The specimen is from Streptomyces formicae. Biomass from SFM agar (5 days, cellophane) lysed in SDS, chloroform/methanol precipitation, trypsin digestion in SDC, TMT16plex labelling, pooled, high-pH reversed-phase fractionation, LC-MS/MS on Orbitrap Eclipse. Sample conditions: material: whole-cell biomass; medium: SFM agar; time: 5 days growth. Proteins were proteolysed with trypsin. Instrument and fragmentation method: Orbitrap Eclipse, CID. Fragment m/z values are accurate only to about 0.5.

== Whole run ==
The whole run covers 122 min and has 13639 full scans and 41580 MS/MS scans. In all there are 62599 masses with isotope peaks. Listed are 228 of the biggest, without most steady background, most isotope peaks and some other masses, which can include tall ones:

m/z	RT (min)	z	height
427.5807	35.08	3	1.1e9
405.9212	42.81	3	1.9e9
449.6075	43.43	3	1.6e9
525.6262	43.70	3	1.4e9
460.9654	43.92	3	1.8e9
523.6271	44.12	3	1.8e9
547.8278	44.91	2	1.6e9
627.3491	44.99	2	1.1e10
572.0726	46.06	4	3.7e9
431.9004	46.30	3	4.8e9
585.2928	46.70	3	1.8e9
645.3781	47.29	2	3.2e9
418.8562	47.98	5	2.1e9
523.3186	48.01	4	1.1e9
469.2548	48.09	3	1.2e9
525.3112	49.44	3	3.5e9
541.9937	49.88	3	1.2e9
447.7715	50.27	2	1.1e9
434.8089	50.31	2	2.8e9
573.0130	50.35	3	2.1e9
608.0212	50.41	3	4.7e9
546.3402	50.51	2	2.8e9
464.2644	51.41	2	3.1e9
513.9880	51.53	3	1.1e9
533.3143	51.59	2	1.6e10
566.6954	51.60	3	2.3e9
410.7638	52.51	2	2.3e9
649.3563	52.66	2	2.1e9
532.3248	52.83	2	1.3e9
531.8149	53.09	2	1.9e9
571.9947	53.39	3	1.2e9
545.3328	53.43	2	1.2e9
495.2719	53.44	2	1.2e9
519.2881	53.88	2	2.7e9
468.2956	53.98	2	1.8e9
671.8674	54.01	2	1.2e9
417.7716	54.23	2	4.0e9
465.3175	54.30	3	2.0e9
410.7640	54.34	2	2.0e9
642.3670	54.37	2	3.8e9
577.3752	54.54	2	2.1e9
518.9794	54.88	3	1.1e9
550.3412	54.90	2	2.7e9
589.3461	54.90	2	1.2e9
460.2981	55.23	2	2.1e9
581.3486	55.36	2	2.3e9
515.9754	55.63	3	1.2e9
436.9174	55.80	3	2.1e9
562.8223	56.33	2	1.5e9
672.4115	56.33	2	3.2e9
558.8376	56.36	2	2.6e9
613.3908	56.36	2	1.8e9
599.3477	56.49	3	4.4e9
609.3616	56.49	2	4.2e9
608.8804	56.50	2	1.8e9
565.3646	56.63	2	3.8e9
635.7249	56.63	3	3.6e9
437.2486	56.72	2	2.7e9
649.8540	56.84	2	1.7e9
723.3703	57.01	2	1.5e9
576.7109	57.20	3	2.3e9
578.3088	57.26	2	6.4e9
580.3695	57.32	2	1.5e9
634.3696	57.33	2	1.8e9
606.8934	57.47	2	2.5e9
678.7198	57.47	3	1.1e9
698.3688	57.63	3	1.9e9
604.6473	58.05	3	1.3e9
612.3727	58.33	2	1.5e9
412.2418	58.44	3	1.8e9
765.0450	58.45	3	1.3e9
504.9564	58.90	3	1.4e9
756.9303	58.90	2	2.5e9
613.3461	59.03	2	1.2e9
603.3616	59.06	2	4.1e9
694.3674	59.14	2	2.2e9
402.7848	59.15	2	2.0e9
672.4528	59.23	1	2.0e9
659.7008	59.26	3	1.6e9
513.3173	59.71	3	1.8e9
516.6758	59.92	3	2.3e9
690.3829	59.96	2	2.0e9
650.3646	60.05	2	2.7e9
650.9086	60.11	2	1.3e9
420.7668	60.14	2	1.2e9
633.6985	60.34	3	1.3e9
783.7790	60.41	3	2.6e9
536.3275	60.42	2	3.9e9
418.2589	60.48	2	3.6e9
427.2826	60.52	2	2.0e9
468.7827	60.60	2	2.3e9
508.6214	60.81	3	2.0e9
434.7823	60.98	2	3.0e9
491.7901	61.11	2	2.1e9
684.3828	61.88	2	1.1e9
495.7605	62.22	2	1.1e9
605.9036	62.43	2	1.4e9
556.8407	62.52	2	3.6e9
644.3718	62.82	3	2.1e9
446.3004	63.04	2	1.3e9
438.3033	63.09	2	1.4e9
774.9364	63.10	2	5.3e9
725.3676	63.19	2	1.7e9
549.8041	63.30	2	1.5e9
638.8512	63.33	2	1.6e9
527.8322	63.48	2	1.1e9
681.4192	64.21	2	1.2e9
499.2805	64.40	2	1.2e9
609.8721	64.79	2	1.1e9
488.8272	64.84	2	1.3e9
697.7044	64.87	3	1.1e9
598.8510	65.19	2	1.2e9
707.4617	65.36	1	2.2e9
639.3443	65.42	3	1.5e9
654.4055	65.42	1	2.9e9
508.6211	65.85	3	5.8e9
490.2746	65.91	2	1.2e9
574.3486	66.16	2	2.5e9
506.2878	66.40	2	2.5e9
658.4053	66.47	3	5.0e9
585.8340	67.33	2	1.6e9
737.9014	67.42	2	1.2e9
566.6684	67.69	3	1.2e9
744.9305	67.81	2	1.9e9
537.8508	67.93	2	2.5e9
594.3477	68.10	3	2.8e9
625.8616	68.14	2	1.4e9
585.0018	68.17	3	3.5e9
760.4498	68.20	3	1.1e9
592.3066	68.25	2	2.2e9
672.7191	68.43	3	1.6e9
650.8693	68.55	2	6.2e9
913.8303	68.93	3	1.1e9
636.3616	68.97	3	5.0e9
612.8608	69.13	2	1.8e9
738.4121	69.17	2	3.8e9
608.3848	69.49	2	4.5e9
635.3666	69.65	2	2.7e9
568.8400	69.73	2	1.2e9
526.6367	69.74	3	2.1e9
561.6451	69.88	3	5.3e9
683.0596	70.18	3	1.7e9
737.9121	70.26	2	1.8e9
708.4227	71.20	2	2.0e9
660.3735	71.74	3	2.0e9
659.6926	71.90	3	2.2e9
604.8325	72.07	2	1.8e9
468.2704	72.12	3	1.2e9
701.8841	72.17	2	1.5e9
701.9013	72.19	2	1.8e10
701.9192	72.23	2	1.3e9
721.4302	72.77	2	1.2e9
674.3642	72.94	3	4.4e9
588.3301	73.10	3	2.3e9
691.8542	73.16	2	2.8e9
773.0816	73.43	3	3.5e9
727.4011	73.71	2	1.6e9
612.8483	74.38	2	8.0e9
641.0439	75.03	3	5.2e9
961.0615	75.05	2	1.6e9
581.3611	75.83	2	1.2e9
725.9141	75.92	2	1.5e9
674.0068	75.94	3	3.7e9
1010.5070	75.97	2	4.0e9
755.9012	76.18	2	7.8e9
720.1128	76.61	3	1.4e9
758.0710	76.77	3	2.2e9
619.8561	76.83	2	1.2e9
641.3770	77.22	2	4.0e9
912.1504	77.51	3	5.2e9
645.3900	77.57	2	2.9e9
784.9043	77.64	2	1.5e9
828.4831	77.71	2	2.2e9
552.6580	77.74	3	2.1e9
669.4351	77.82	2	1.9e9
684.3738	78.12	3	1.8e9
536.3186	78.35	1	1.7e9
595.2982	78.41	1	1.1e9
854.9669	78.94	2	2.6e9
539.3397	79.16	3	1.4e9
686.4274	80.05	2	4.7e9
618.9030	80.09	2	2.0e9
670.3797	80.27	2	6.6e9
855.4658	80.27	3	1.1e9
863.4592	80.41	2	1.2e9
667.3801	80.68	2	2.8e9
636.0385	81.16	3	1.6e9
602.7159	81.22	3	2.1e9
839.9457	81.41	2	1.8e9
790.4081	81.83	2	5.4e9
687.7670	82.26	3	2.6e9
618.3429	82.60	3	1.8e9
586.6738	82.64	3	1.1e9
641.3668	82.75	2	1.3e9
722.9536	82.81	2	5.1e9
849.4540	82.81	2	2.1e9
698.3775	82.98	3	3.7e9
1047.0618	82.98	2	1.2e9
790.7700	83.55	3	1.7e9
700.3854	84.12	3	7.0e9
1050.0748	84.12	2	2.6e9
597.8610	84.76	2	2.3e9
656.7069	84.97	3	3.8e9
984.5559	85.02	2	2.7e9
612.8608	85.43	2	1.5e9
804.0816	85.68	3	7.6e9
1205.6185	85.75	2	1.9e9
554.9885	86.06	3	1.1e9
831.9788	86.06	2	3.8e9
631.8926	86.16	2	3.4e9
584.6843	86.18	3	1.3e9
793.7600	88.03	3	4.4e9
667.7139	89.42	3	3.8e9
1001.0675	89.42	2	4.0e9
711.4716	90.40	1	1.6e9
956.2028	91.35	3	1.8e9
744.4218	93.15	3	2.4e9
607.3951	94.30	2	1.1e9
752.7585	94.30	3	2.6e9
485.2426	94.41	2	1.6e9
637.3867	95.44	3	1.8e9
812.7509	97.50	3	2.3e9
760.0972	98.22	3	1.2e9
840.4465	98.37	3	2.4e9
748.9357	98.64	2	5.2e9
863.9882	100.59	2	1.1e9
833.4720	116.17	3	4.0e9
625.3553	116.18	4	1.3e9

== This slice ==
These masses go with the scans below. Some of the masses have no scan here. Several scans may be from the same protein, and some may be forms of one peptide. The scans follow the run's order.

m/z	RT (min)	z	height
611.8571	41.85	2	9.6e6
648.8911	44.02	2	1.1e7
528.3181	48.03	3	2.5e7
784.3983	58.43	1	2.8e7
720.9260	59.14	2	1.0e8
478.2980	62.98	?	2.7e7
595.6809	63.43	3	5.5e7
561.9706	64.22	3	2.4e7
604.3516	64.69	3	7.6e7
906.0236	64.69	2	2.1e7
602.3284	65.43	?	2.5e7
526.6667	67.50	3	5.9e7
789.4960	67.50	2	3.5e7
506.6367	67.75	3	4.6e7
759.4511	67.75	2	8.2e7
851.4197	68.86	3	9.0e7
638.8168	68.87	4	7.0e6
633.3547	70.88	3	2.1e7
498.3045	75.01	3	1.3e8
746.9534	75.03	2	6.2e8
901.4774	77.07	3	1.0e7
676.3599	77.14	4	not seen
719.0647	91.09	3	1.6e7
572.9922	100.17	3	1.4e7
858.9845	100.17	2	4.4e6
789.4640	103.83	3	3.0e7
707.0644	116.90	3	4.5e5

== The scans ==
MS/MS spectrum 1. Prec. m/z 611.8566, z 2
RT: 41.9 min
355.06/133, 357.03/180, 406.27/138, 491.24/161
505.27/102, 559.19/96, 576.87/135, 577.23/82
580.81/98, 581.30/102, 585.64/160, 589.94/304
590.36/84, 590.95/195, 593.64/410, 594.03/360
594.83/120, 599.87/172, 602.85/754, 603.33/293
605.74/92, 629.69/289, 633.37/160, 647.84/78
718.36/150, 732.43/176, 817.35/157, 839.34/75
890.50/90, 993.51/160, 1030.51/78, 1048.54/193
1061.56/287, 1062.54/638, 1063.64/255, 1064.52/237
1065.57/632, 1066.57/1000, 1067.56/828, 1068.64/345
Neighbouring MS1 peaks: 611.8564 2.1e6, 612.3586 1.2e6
Shortlist:
- [TMTpro]-TVQVGTSAR (99%)
Protein: Beta-glucosidase (KY5_1020c, A0A291Q3E8)
Ions assigned:
602.85 precursor-H2O(2+)
1048.54 b(8)
732.43 b(4)
491.24 y(5)
633.37 b(3)
817.35 y(8)
718.36 y(7)
406.27 b(1)
505.27 b(2)
890.50 b(6)
590.36 y(6)
1030.51 b(8)-H2O

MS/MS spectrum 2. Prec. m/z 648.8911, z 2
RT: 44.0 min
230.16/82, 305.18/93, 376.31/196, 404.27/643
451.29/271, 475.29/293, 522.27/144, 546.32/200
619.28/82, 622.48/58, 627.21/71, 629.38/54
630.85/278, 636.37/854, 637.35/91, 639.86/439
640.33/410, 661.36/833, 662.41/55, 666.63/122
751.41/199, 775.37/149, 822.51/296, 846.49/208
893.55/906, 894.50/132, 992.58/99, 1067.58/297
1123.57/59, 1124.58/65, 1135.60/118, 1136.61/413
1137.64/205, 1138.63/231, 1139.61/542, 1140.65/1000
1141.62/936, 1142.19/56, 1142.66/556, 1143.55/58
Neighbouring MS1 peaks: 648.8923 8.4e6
Shortlist:
- [TMTpro]-VAADNAK[TMTpro] (99%)
Protein: enoyl-CoA hydratase (KY5_5599, A0A291QGH4)
Ions assigned:
893.55 y(6)
636.37 y(3)
661.36 b(4)
404.27 b(1)
639.86 precursor-H2O(2+)
822.51 y(5)
475.29 b(2)
451.29 y(1)
846.49 b(6)
546.32 b(3)
751.41 y(4)
376.31 a(1)
775.37 b(5)
522.27 y(2)
894.50 y(6) M+1
637.35 y(3) M+1
619.28 y(3)-NH3
662.41 b(4) M+1

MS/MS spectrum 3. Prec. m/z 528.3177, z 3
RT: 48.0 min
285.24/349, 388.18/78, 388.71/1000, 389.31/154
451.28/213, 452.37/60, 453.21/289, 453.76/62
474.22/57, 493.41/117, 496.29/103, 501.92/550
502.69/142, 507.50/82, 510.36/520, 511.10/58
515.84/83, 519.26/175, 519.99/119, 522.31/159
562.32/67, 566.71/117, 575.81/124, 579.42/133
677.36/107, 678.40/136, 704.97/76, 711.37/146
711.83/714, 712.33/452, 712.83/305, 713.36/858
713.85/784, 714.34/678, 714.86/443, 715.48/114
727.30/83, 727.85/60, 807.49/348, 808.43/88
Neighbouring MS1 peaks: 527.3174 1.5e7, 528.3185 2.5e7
Shortlist:
- [TMTpro]-RSLDEVQK[TMTpro] (98%)
Protein: tRNA-dependent lipid II--amino acid ligase (KY5_4039, A0A291QC39)
Ions assigned:
388.71 b(4)(2+)
807.49 y(4)
451.28 y(1)
522.31 precursor-H2O(3+)
678.40 y(3)
579.42 y(2)
566.71 b(7)(2+)
808.43 y(4) M+1
452.37 y(1) M+1

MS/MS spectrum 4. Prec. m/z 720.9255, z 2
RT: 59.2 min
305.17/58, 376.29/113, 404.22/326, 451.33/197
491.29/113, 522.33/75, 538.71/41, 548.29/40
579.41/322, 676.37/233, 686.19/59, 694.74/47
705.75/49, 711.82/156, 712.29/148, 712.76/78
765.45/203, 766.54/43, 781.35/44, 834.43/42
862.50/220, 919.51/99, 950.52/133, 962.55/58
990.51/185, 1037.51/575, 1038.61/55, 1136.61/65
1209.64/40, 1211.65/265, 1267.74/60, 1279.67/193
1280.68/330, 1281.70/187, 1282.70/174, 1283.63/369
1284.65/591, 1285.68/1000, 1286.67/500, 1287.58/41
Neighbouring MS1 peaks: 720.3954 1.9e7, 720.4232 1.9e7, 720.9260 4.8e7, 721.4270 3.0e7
Shortlist:
- [TMTpro]-VSGQWGAK[TMTpro] (99%)
Protein: DUF4097 domain-containing protein (KY5_5408c, A0A291QFY3)
Ions assigned:
1037.51 y(7)
404.22 b(1)
579.41 y(3)
676.37 b(4)
862.50 b(5)
765.45 y(4)
451.33 y(1)
990.51 b(7)
711.82 precursor-H2O(2+)
950.52 y(6)
491.29 b(2)
376.29 a(1)
919.51 b(6)
522.33 y(2)
962.55 a(7)
1038.61 y(7) M+1
766.54 y(4) M+1
834.43 a(5)
548.29 b(3)

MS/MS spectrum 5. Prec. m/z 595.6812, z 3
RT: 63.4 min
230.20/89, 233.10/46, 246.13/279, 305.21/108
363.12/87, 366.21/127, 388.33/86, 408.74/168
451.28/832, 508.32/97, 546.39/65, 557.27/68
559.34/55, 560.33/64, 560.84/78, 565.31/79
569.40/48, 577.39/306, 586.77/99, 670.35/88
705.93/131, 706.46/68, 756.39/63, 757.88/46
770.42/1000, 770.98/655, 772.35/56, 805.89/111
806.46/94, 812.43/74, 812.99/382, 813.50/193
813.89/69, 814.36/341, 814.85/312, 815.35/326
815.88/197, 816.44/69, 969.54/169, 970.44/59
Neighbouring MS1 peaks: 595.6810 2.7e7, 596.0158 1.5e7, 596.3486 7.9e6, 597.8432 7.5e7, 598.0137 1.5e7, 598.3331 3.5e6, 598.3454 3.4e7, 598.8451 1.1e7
Shortlist:
- [TMTpro]-AGINRPAELIAEAR (99%)
Protein: PTS system, fructose-specific IIA component (KY5_3404c, A0A291Q9X2)
Ions assigned:
770.42 b(12)(2+)
246.13 y(2)
969.54 y(9)
408.74 b(5)(2+)
805.89 b(13)(2+)
670.35 b(10)(2+)
557.27 b(8)(2+)
546.39 b(3)
970.44 y(9) M+1
559.34 y(5)

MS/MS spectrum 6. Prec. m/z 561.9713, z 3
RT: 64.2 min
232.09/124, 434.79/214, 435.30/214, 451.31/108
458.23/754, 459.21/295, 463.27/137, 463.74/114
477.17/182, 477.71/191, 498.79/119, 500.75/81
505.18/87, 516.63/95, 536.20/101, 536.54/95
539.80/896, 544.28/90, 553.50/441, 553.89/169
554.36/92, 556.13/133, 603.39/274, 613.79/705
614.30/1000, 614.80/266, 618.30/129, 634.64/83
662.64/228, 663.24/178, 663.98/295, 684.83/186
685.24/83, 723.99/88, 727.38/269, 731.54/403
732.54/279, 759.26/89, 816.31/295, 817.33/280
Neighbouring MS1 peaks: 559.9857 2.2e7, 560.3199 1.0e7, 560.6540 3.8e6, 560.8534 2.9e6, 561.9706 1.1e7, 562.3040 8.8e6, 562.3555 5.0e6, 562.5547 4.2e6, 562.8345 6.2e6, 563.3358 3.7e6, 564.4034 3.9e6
Shortlist:
- [TMTpro]-ISLLHGADDPEGR (99%)
Protein: Beta-glucosidase (KY5_1020c, A0A291Q3E8)
Ions assigned:
614.30 b(9)(2+)
458.23 y(4)
731.54 b(4)
459.21 y(4) M+1
816.31 y(8)
662.64 b(10)(2+)
434.79 b(5)(2+)
477.17 y(9)(2+)
463.27 b(6)(2+)
618.30 b(3)
232.09 y(2)
498.79 b(7)(2+)
759.26 y(7)
505.18 b(2)

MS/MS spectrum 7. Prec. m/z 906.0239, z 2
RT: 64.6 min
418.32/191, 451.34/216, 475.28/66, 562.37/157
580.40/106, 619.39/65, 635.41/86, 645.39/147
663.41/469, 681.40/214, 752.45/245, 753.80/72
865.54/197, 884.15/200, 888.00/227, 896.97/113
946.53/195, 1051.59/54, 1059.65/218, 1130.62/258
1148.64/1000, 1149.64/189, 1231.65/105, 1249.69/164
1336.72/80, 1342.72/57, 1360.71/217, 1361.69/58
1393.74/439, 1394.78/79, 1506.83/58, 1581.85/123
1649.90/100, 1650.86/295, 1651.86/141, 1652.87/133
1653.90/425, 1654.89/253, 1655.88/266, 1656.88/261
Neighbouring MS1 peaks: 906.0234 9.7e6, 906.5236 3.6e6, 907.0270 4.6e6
Shortlist:
- [TMTpro]-LGSTPGEIATEK[TMTpro] (99%)
Protein: Dihydrofolate synthase/folylpolyglutamate synthase (KY5_2728c, A0A291Q898)
Ions assigned:
1148.64 y(8)
663.41 b(4)
1393.74 y(11)
1130.62 b(9)
752.45 y(4)
1059.65 b(8)
1360.71 b(11)
451.34 y(1)
681.40 y(3)
865.54 y(5)
946.53 b(7)
418.32 b(1)
1149.64 y(8) M+1
1249.69 y(9)
562.37 b(3)
645.39 b(4)-H2O
896.97 precursor-H2O(2+)
580.40 y(2)
1231.65 b(10)
635.41 a(4)
1336.72 y(10)
1394.78 y(11) M+1
475.28 b(2)
1361.69 b(11) M+1
1342.72 b(11)-H2O
1051.59 y(7)

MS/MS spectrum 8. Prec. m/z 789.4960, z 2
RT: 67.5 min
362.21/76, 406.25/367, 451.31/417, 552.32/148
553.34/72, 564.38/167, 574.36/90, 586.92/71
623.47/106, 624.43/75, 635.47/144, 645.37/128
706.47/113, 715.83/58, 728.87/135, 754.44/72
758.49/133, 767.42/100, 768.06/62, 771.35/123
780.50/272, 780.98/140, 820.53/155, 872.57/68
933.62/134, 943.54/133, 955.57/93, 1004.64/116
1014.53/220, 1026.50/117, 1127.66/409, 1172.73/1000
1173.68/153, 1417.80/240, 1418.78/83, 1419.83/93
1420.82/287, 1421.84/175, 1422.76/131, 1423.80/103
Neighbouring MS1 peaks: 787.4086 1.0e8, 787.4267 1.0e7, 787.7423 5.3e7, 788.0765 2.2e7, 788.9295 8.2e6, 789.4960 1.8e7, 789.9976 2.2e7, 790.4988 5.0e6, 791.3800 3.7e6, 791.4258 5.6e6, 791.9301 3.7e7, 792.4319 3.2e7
Shortlist:
- [TMTpro]-TPAALNAAIK[TMTpro] (99%)
Protein: Dolichol-phosphate mannosyltransferase in lipid-linked oligosaccharide synthesis cluster (KY5_3210c, A0A291Q9I7)
Ions assigned:
1172.73 y(9)
451.31 y(1)
1127.66 b(9)
406.25 b(1)
780.50 precursor-H2O(2+)
1014.53 b(8)
564.38 y(2)
820.53 y(5)
1173.68 y(9) M+1
635.47 y(3)
933.62 y(6)
758.49 b(5)
943.54 b(7)
645.37 b(4)
1004.64 y(7)
706.47 y(4)
574.36 b(3)
586.92 y(9)(2+)
872.57 b(6)

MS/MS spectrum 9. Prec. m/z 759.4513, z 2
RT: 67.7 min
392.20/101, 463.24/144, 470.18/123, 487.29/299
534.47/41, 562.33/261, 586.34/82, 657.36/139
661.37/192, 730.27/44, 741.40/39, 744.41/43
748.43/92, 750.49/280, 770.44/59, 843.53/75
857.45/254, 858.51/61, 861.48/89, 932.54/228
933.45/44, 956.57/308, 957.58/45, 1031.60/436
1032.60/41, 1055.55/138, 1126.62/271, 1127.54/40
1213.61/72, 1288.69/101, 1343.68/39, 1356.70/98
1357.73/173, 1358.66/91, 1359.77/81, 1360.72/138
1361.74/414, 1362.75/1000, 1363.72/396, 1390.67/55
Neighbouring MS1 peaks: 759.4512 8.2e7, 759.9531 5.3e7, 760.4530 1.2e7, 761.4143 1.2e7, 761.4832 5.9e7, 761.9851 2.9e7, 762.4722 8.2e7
Shortlist:
- [TMTpro]-SAVVSLAVPSGAR (99%)
Protein: DUF4097 domain-containing protein (KY5_5408c, A0A291QFY3)
Ions assigned:
1031.60 b(8)
956.57 y(10)
487.29 y(5)
750.49 precursor-H2O(2+)
1126.62 y(12)
562.33 b(3)
857.45 y(9)
932.54 b(7)
661.37 b(4)
463.24 b(2)
657.36 y(7)
1055.55 y(11)
470.18 y(5)-NH3
392.20 b(1)
748.43 b(5)
861.48 b(6)
586.34 y(6)
843.53 b(6)-H2O
858.51 y(9) M+1
770.44 y(8)
957.58 y(10) M+1
933.45 b(7) M+1
730.27 b(5)-H2O
1032.60 b(8) M+1
534.47 a(3)
1127.54 y(12) M+1
1343.68 b(12)

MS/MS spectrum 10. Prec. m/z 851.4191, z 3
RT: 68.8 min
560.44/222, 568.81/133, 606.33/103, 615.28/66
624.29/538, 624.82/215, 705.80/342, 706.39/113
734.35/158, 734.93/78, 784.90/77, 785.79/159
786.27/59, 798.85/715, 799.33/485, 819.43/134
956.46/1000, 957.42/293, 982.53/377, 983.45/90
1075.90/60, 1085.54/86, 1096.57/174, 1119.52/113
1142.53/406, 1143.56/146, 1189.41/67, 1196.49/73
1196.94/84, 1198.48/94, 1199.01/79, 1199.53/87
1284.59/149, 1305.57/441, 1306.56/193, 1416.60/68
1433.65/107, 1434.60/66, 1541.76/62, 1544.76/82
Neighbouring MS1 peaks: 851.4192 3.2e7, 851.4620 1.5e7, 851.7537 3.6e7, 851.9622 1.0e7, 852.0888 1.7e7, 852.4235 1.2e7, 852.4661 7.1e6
Shortlist:
- [TMTpro]-LSQWYHQYGEPGAEQAVER (99%)
Protein: ABC transporter sugar-binding protein (KY5_2552, A0A291Q707)
Ions assigned:
956.46 y(9)
798.85 b(10)(2+)
624.29 b(7)(2+)
1305.57 y(12)
1142.53 y(11)
982.53 b(5)
705.80 b(8)(2+)
957.42 y(9) M+1
560.44 b(6)(2+)
1306.56 y(12) M+1
785.79 y(14)(2+)
734.35 b(9)(2+)
1143.56 y(11) M+1
819.43 b(4)
1119.52 b(6)
1433.65 y(13)
983.45 b(5) M+1
1085.54 y(10)
1416.60 y(13)-NH3
1189.41 b(18)(2+)
1434.60 y(13) M+1
1075.90 b(16)(2+)

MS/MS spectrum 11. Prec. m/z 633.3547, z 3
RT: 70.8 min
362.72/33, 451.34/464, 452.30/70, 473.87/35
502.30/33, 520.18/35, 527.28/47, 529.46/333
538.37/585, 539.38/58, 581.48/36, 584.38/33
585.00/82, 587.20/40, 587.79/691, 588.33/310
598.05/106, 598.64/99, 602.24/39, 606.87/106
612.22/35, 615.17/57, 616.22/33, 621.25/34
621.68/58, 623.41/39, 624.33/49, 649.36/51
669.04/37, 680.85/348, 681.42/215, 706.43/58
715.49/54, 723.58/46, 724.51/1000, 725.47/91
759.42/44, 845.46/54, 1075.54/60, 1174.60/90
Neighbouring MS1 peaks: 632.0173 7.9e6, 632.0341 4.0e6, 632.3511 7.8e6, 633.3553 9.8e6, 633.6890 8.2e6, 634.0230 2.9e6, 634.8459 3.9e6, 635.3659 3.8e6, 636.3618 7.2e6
Shortlist:
- [TMTpro]-RLRDTEATHIEPR (35%)
- none of these (65%)
Protein: tRNA-dependent lipid II--amino acid ligase (KY5_4039, A0A291QC39), if the peptide is right
Ions assigned:
538.37 b(6)(2+)
529.46 b(6)-H2O(2+)
585.00 y(10)(2+)
1075.54 b(6)
845.46 b(4)
624.33 b(8)(2+)
527.28 y(9)(2+)

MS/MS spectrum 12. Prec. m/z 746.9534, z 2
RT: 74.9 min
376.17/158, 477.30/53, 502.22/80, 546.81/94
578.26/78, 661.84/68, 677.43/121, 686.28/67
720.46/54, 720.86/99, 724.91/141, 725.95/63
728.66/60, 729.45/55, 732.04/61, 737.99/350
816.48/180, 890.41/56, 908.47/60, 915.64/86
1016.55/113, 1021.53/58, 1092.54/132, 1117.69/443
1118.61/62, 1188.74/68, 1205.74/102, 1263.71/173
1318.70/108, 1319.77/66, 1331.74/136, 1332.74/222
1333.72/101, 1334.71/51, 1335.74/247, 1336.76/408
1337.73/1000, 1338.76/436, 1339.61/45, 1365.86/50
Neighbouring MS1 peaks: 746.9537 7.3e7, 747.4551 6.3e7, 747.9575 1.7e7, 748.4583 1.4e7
Shortlist:
- [TMTpro]-ATTVSGSIALLR (99%)
Protein: DUF4097 domain-containing protein (KY5_5408c, A0A291QFY3)
Ions assigned:
1117.69 y(11)
737.99 precursor-H2O(2+)
816.48 y(8)
376.17 b(1)
1092.54 b(9)
677.43 b(4)
1016.55 y(10)
1318.70 b(11)
1205.74 b(10)
915.64 y(9)
578.26 b(3)
1188.74 b(10)-NH3
1319.77 b(11) M+1
1118.61 y(11) M+1
908.47 b(7)
1021.53 b(8)
890.41 b(7)-H2O
477.30 b(2)

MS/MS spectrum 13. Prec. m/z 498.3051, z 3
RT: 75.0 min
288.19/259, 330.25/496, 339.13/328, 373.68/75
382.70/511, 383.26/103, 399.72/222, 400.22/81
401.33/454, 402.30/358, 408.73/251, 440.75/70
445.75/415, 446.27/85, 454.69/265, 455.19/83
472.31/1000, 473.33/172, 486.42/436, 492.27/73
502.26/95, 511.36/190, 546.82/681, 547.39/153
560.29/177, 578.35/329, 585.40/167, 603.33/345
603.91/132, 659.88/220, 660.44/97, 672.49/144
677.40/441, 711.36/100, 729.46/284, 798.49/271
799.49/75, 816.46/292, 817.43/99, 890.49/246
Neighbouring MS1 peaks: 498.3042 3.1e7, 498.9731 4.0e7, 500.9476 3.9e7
Same neutral mass as scan 12, in a different charge state and at about the same time. Shared peaks include scan 12's b(3), b(4) and y(8).
Shortlist:
- [TMTpro]-ATTVSGSIALLR (99%)
Protein: DUF4097 domain-containing protein (KY5_5408c, A0A291QFY3)
Ions assigned:
472.31 y(4)
546.82 b(9)(2+)
401.33 y(3)
677.40 b(4)
445.75 b(7)-H2O(2+)
603.33 b(10)(2+)
578.35 b(3)
816.46 y(8)
729.46 y(7)
798.49 y(8)-H2O
454.69 b(7)(2+)
288.19 y(2)
408.73 y(8)(2+)
890.49 b(7)-H2O
399.72 y(8)-H2O(2+)
659.88 b(11)(2+)
511.36 b(8)(2+)
560.29 b(3)-H2O
473.33 y(4) M+1
585.40 y(5)
672.49 y(6)
383.26 y(3)-H2O
817.43 y(8) M+1
502.26 b(8)-H2O(2+)
492.27 precursor-H2O(3+)

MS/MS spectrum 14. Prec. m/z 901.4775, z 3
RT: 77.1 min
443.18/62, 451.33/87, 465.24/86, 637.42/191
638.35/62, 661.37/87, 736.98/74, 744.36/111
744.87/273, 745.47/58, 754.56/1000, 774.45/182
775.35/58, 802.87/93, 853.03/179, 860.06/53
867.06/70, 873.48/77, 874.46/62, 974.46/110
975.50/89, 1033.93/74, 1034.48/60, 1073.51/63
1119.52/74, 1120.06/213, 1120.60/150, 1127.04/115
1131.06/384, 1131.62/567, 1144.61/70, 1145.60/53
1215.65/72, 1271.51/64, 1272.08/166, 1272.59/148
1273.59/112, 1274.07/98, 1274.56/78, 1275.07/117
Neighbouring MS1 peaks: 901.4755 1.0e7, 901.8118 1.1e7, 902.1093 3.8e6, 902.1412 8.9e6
Shortlist:
- [TMTpro]-C[Carbamidomethyl]PVLVENDANAAAVAEHWK[TMTpro] (99%)
Protein: ROK family protein (J4032_21600, A0ABY3WM60)
Ions assigned:
744.87 b(11)(2+)
1120.06 y(18)(2+)
637.42 y(2)
774.45 y(3) or b(4)
1127.04 b(18)(2+)
974.46 y(5)
451.33 y(1)
661.37 b(3)
465.24 b(1)
873.48 b(5)
1215.65 y(8)
1144.61 y(7)
1073.51 y(6)
638.35 y(2) M+1
1145.60 y(7) M+1

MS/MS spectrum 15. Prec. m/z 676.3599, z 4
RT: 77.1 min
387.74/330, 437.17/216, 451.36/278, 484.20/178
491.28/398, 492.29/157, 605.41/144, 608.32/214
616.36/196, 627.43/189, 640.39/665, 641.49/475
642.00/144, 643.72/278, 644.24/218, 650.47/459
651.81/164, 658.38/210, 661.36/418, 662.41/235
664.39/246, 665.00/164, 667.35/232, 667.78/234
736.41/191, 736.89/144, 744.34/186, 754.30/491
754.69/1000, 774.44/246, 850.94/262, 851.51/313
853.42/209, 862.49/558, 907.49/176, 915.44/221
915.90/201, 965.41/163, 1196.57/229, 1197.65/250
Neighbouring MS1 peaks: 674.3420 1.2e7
Shortlist:
- [TMTpro]-C[Carbamidomethyl]PVLVENDANAAAVAEHWK[TMTpro] (99%)
Protein: ROK family protein (J4032_21600, A0ABY3WM60)
Ions assigned:
661.36 b(3)
491.28 y(11)(3+)
387.74 y(3)(2+) or b(4)(2+)
451.36 y(1)
643.72 y(9)(2+) or y(15)(3+)
850.94 y(13)(2+)
1197.65 y(8)-H2O
774.44 y(3) or b(4)
662.41 b(3) M+1
915.44 y(14)(2+)
437.17 a(1) or b(5)(2+)
608.32 y(8)(2+)
736.41 y(11)(2+)
744.34 b(11)(2+)
651.81 b(9)(2+)
965.41 y(15)(2+) or b(16)(2+)

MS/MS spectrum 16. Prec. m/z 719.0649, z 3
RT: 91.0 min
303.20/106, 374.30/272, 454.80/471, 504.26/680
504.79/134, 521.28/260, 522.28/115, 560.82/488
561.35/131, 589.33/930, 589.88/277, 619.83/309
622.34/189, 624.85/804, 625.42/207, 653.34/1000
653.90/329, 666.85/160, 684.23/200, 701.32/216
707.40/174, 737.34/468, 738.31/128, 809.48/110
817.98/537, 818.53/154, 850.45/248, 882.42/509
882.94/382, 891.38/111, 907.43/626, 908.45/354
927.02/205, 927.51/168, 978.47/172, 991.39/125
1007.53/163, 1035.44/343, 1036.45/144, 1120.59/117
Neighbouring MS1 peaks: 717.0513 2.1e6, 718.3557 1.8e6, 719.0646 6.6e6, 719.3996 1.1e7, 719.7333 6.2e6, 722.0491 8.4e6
Shortlist:
- [TMTpro]-GVGQYVVLGAGLDTFAQR (99%)
Protein: S-adenosyl-L-methionine-dependent methyltransferase (KY5_0224, A0A291Q0X5)
Ions assigned:
653.34 b(11)(2+)
589.33 b(9)(2+)
504.26 y(4)-NH3 or b(7)(2+)
907.43 y(8)
817.98 b(14)(2+)
882.42 b(15)-H2O(2+)
737.34 y(6)
1035.44 y(10)
374.30 y(3)
521.28 y(4)
850.45 y(7)
927.02 b(16)(2+)
622.34 y(5)
978.47 y(9)
1007.53 b(7)
1036.45 y(10) M+1
738.31 y(6) M+1
991.39 b(17)(2+)
1120.59 b(8)
522.28 y(4) M+1
891.38 b(15)(2+) or b(6)-NH3
809.48 b(5)
303.20 y(2)

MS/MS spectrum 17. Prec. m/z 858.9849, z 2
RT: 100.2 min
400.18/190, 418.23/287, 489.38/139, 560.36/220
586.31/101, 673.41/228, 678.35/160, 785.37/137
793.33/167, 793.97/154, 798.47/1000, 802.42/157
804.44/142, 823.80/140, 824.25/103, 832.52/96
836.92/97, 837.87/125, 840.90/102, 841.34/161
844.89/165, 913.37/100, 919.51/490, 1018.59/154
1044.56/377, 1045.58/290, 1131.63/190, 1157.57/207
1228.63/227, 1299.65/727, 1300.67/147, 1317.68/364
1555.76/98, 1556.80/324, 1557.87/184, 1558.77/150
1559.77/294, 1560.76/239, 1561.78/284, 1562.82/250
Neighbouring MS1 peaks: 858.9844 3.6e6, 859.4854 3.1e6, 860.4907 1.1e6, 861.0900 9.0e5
Shortlist:
- [TMTpro]-IAALMDVLGEPQR (99%)
Protein: Dihydrofolate synthase/folylpolyglutamate synthase (KY5_2728c, A0A291Q898)
Ions assigned:
798.47 y(7)
1299.65 y(12)
919.51 b(6)
1044.56 y(9)
1317.68 b(10)
1045.58 y(9) M+1
418.23 b(1)
673.41 b(4)
1228.63 y(11)
560.36 b(3)
1157.57 y(10)
400.18 y(3)
1131.63 b(8)
1018.59 b(7)
1300.67 y(12) M+1
804.44 b(5)
489.38 b(2)
586.31 y(5)
913.37 y(8)

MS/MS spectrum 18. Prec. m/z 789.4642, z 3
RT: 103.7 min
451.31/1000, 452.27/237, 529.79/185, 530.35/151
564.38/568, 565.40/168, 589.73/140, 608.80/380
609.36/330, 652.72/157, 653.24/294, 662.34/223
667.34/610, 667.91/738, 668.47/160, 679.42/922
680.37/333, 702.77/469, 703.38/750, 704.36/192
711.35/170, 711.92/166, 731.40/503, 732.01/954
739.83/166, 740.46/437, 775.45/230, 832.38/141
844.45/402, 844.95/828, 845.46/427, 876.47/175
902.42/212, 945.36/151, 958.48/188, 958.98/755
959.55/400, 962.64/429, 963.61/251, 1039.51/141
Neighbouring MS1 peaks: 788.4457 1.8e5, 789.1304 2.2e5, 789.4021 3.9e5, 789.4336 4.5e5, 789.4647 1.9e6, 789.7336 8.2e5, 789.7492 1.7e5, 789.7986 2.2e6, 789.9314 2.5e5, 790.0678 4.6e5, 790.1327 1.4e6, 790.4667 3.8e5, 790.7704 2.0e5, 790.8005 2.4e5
Shortlist:
- [TMTpro]-ADGSVAATVTGVAGLLDLK[TMTpro] (90%)
Protein: Thioesterase (KY5_6585c, A0A291QJH2)
Ions assigned:
451.31 y(1)
679.42 y(3)
844.95 b(16)(2+)
958.98 b(18)(2+)
703.38 b(13)(2+)
667.34 b(12)(2+)
564.38 y(2)
731.40 b(14)(2+)
962.64 y(6)
959.55 b(8)-H2O
608.80 b(11)-H2O(2+)
680.37 y(3) M+1
963.61 y(6) M+1
452.27 y(1) M+1
775.45 y(4)-NH3
662.34 y(3)-NH3
902.42 b(17)(2+)
529.79 b(9)-H2O(2+)
876.47 b(7)
565.40 y(2) M+1
589.73 b(10)(2+)

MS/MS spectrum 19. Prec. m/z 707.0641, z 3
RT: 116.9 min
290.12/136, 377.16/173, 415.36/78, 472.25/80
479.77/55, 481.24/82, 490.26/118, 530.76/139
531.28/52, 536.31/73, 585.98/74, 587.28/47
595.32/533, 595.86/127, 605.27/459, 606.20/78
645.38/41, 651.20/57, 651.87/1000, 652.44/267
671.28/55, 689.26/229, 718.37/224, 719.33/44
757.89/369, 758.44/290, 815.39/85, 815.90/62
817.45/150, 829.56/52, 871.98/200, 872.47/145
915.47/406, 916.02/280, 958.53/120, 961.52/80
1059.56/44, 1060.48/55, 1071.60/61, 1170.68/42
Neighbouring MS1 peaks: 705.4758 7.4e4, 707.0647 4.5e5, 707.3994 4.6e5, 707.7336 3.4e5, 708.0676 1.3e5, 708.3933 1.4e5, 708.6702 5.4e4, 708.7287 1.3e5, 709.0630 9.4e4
Shortlist:
- [TMTpro]-VVEDTIVELVLDLSDR (99%)
Protein: Glucokinase (J4032_12415, A0ABY3WLL8)
Ions assigned:
651.87 b(9)(2+)
595.32 b(8)(2+)
605.27 y(5)
915.47 b(14)(2+)
757.89 b(11)(2+)
718.37 y(6)
871.98 b(13)(2+)
377.16 y(3)
817.45 y(7)
530.76 y(9)(2+) or b(7)(2+)
290.12 y(2)
490.26 y(4)
815.39 b(12)(2+)
481.24 b(6)(2+)
961.52 b(6)
472.25 y(4)-H2O
606.20 y(5) M+1
1060.48 b(7)
587.28 y(5)-H2O
719.33 y(6) M+1
1059.56 y(9)

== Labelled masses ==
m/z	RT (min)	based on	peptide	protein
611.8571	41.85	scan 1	[TMTpro]-TVQVGTSAR	Beta-glucosidase (A0A291Q3E8)
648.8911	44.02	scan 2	[TMTpro]-VAADNAK[TMTpro]	enoyl-CoA hydratase (A0A291QGH4)
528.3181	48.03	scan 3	[TMTpro]-RSLDEVQK[TMTpro]	tRNA-dependent lipid II--amino acid ligase (A0A291QC39)
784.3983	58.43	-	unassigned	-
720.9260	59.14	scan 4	[TMTpro]-VSGQWGAK[TMTpro]	DUF4097 domain-containing protein (A0A291QFY3)
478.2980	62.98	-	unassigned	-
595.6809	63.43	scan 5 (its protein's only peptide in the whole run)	[TMTpro]-AGINRPAELIAEAR	PTS system, fructose-specific IIA component (A0A291Q9X2) (rests on one peptide)
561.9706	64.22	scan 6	[TMTpro]-ISLLHGADDPEGR	Beta-glucosidase (A0A291Q3E8)
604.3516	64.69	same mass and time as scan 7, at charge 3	[TMTpro]-LGSTPGEIATEK[TMTpro]	Dihydrofolate synthase/folylpolyglutamate synthase (A0A291Q898)
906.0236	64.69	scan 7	[TMTpro]-LGSTPGEIATEK[TMTpro]	Dihydrofolate synthase/folylpolyglutamate synthase (A0A291Q898)
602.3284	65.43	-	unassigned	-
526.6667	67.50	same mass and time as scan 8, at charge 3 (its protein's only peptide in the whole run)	[TMTpro]-TPAALNAAIK[TMTpro]	Dolichol-phosphate mannosyltransferase in lipid-linked oligosaccharide synthesis cluster (A0A291Q9I7) (rests on one peptide)
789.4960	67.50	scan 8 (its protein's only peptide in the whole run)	[TMTpro]-TPAALNAAIK[TMTpro]	Dolichol-phosphate mannosyltransferase in lipid-linked oligosaccharide synthesis cluster (A0A291Q9I7) (rests on one peptide)
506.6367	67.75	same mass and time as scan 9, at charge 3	[TMTpro]-SAVVSLAVPSGAR	DUF4097 domain-containing protein (A0A291QFY3)
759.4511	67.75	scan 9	[TMTpro]-SAVVSLAVPSGAR	DUF4097 domain-containing protein (A0A291QFY3)
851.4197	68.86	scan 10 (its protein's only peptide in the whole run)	[TMTpro]-LSQWYHQYGEPGAEQAVER	ABC transporter sugar-binding protein (A0A291Q707) (rests on one peptide)
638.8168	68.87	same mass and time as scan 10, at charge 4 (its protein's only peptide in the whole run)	[TMTpro]-LSQWYHQYGEPGAEQAVER	ABC transporter sugar-binding protein (A0A291Q707) (rests on one peptide)
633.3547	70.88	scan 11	[TMTpro]-RLRDTEATHIEPR (only a guess)	tRNA-dependent lipid II--amino acid ligase (A0A291QC39), if the peptide is right
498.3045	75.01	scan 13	[TMTpro]-ATTVSGSIALLR	DUF4097 domain-containing protein (A0A291QFY3)
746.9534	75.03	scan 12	[TMTpro]-ATTVSGSIALLR	DUF4097 domain-containing protein (A0A291QFY3)
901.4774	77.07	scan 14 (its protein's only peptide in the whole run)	[TMTpro]-C[Carbamidomethyl]PVLVENDANAAAVAEHWK[TMTpro]	ROK family protein (A0ABY3WM60) (rests on one peptide)
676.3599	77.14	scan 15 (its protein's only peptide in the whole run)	[TMTpro]-C[Carbamidomethyl]PVLVENDANAAAVAEHWK[TMTpro]	ROK family protein (A0ABY3WM60) (rests on one peptide)
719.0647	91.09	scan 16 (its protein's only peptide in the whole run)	[TMTpro]-GVGQYVVLGAGLDTFAQR	S-adenosyl-L-methionine-dependent methyltransferase (A0A291Q0X5) (rests on one peptide)
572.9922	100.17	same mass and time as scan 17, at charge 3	[TMTpro]-IAALMDVLGEPQR	Dihydrofolate synthase/folylpolyglutamate synthase (A0A291Q898)
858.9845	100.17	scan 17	[TMTpro]-IAALMDVLGEPQR	Dihydrofolate synthase/folylpolyglutamate synthase (A0A291Q898)
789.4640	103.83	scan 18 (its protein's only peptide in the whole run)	[TMTpro]-ADGSVAATVTGVAGLLDLK[TMTpro]	Thioesterase (A0A291QJH2) (rests on one peptide)
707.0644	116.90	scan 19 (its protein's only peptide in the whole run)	[TMTpro]-VVEDTIVELVLDLSDR	Glucokinase (A0ABY3WLL8) (rests on one peptide)

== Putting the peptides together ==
- Scans 1 and 6: 2 peptides of Beta-glucosidase (KY5_1020c, A0A291Q3E8). These scans cover residues 61-73 and 806-814 of its 829 residues.
- Scans 4, 9, 12 and 13: 3 peptides of DUF4097 domain-containing protein (KY5_5408c, A0A291QFY3). These scans cover residues 85-97, 232-239 and 254-265 of its 313 residues.
- Scans 7 and 17: 2 peptides of Dihydrofolate synthase/folylpolyglutamate synthase (KY5_2728c, A0A291Q898). These scans cover residues 104-116 and 252-263 of its 520 residues.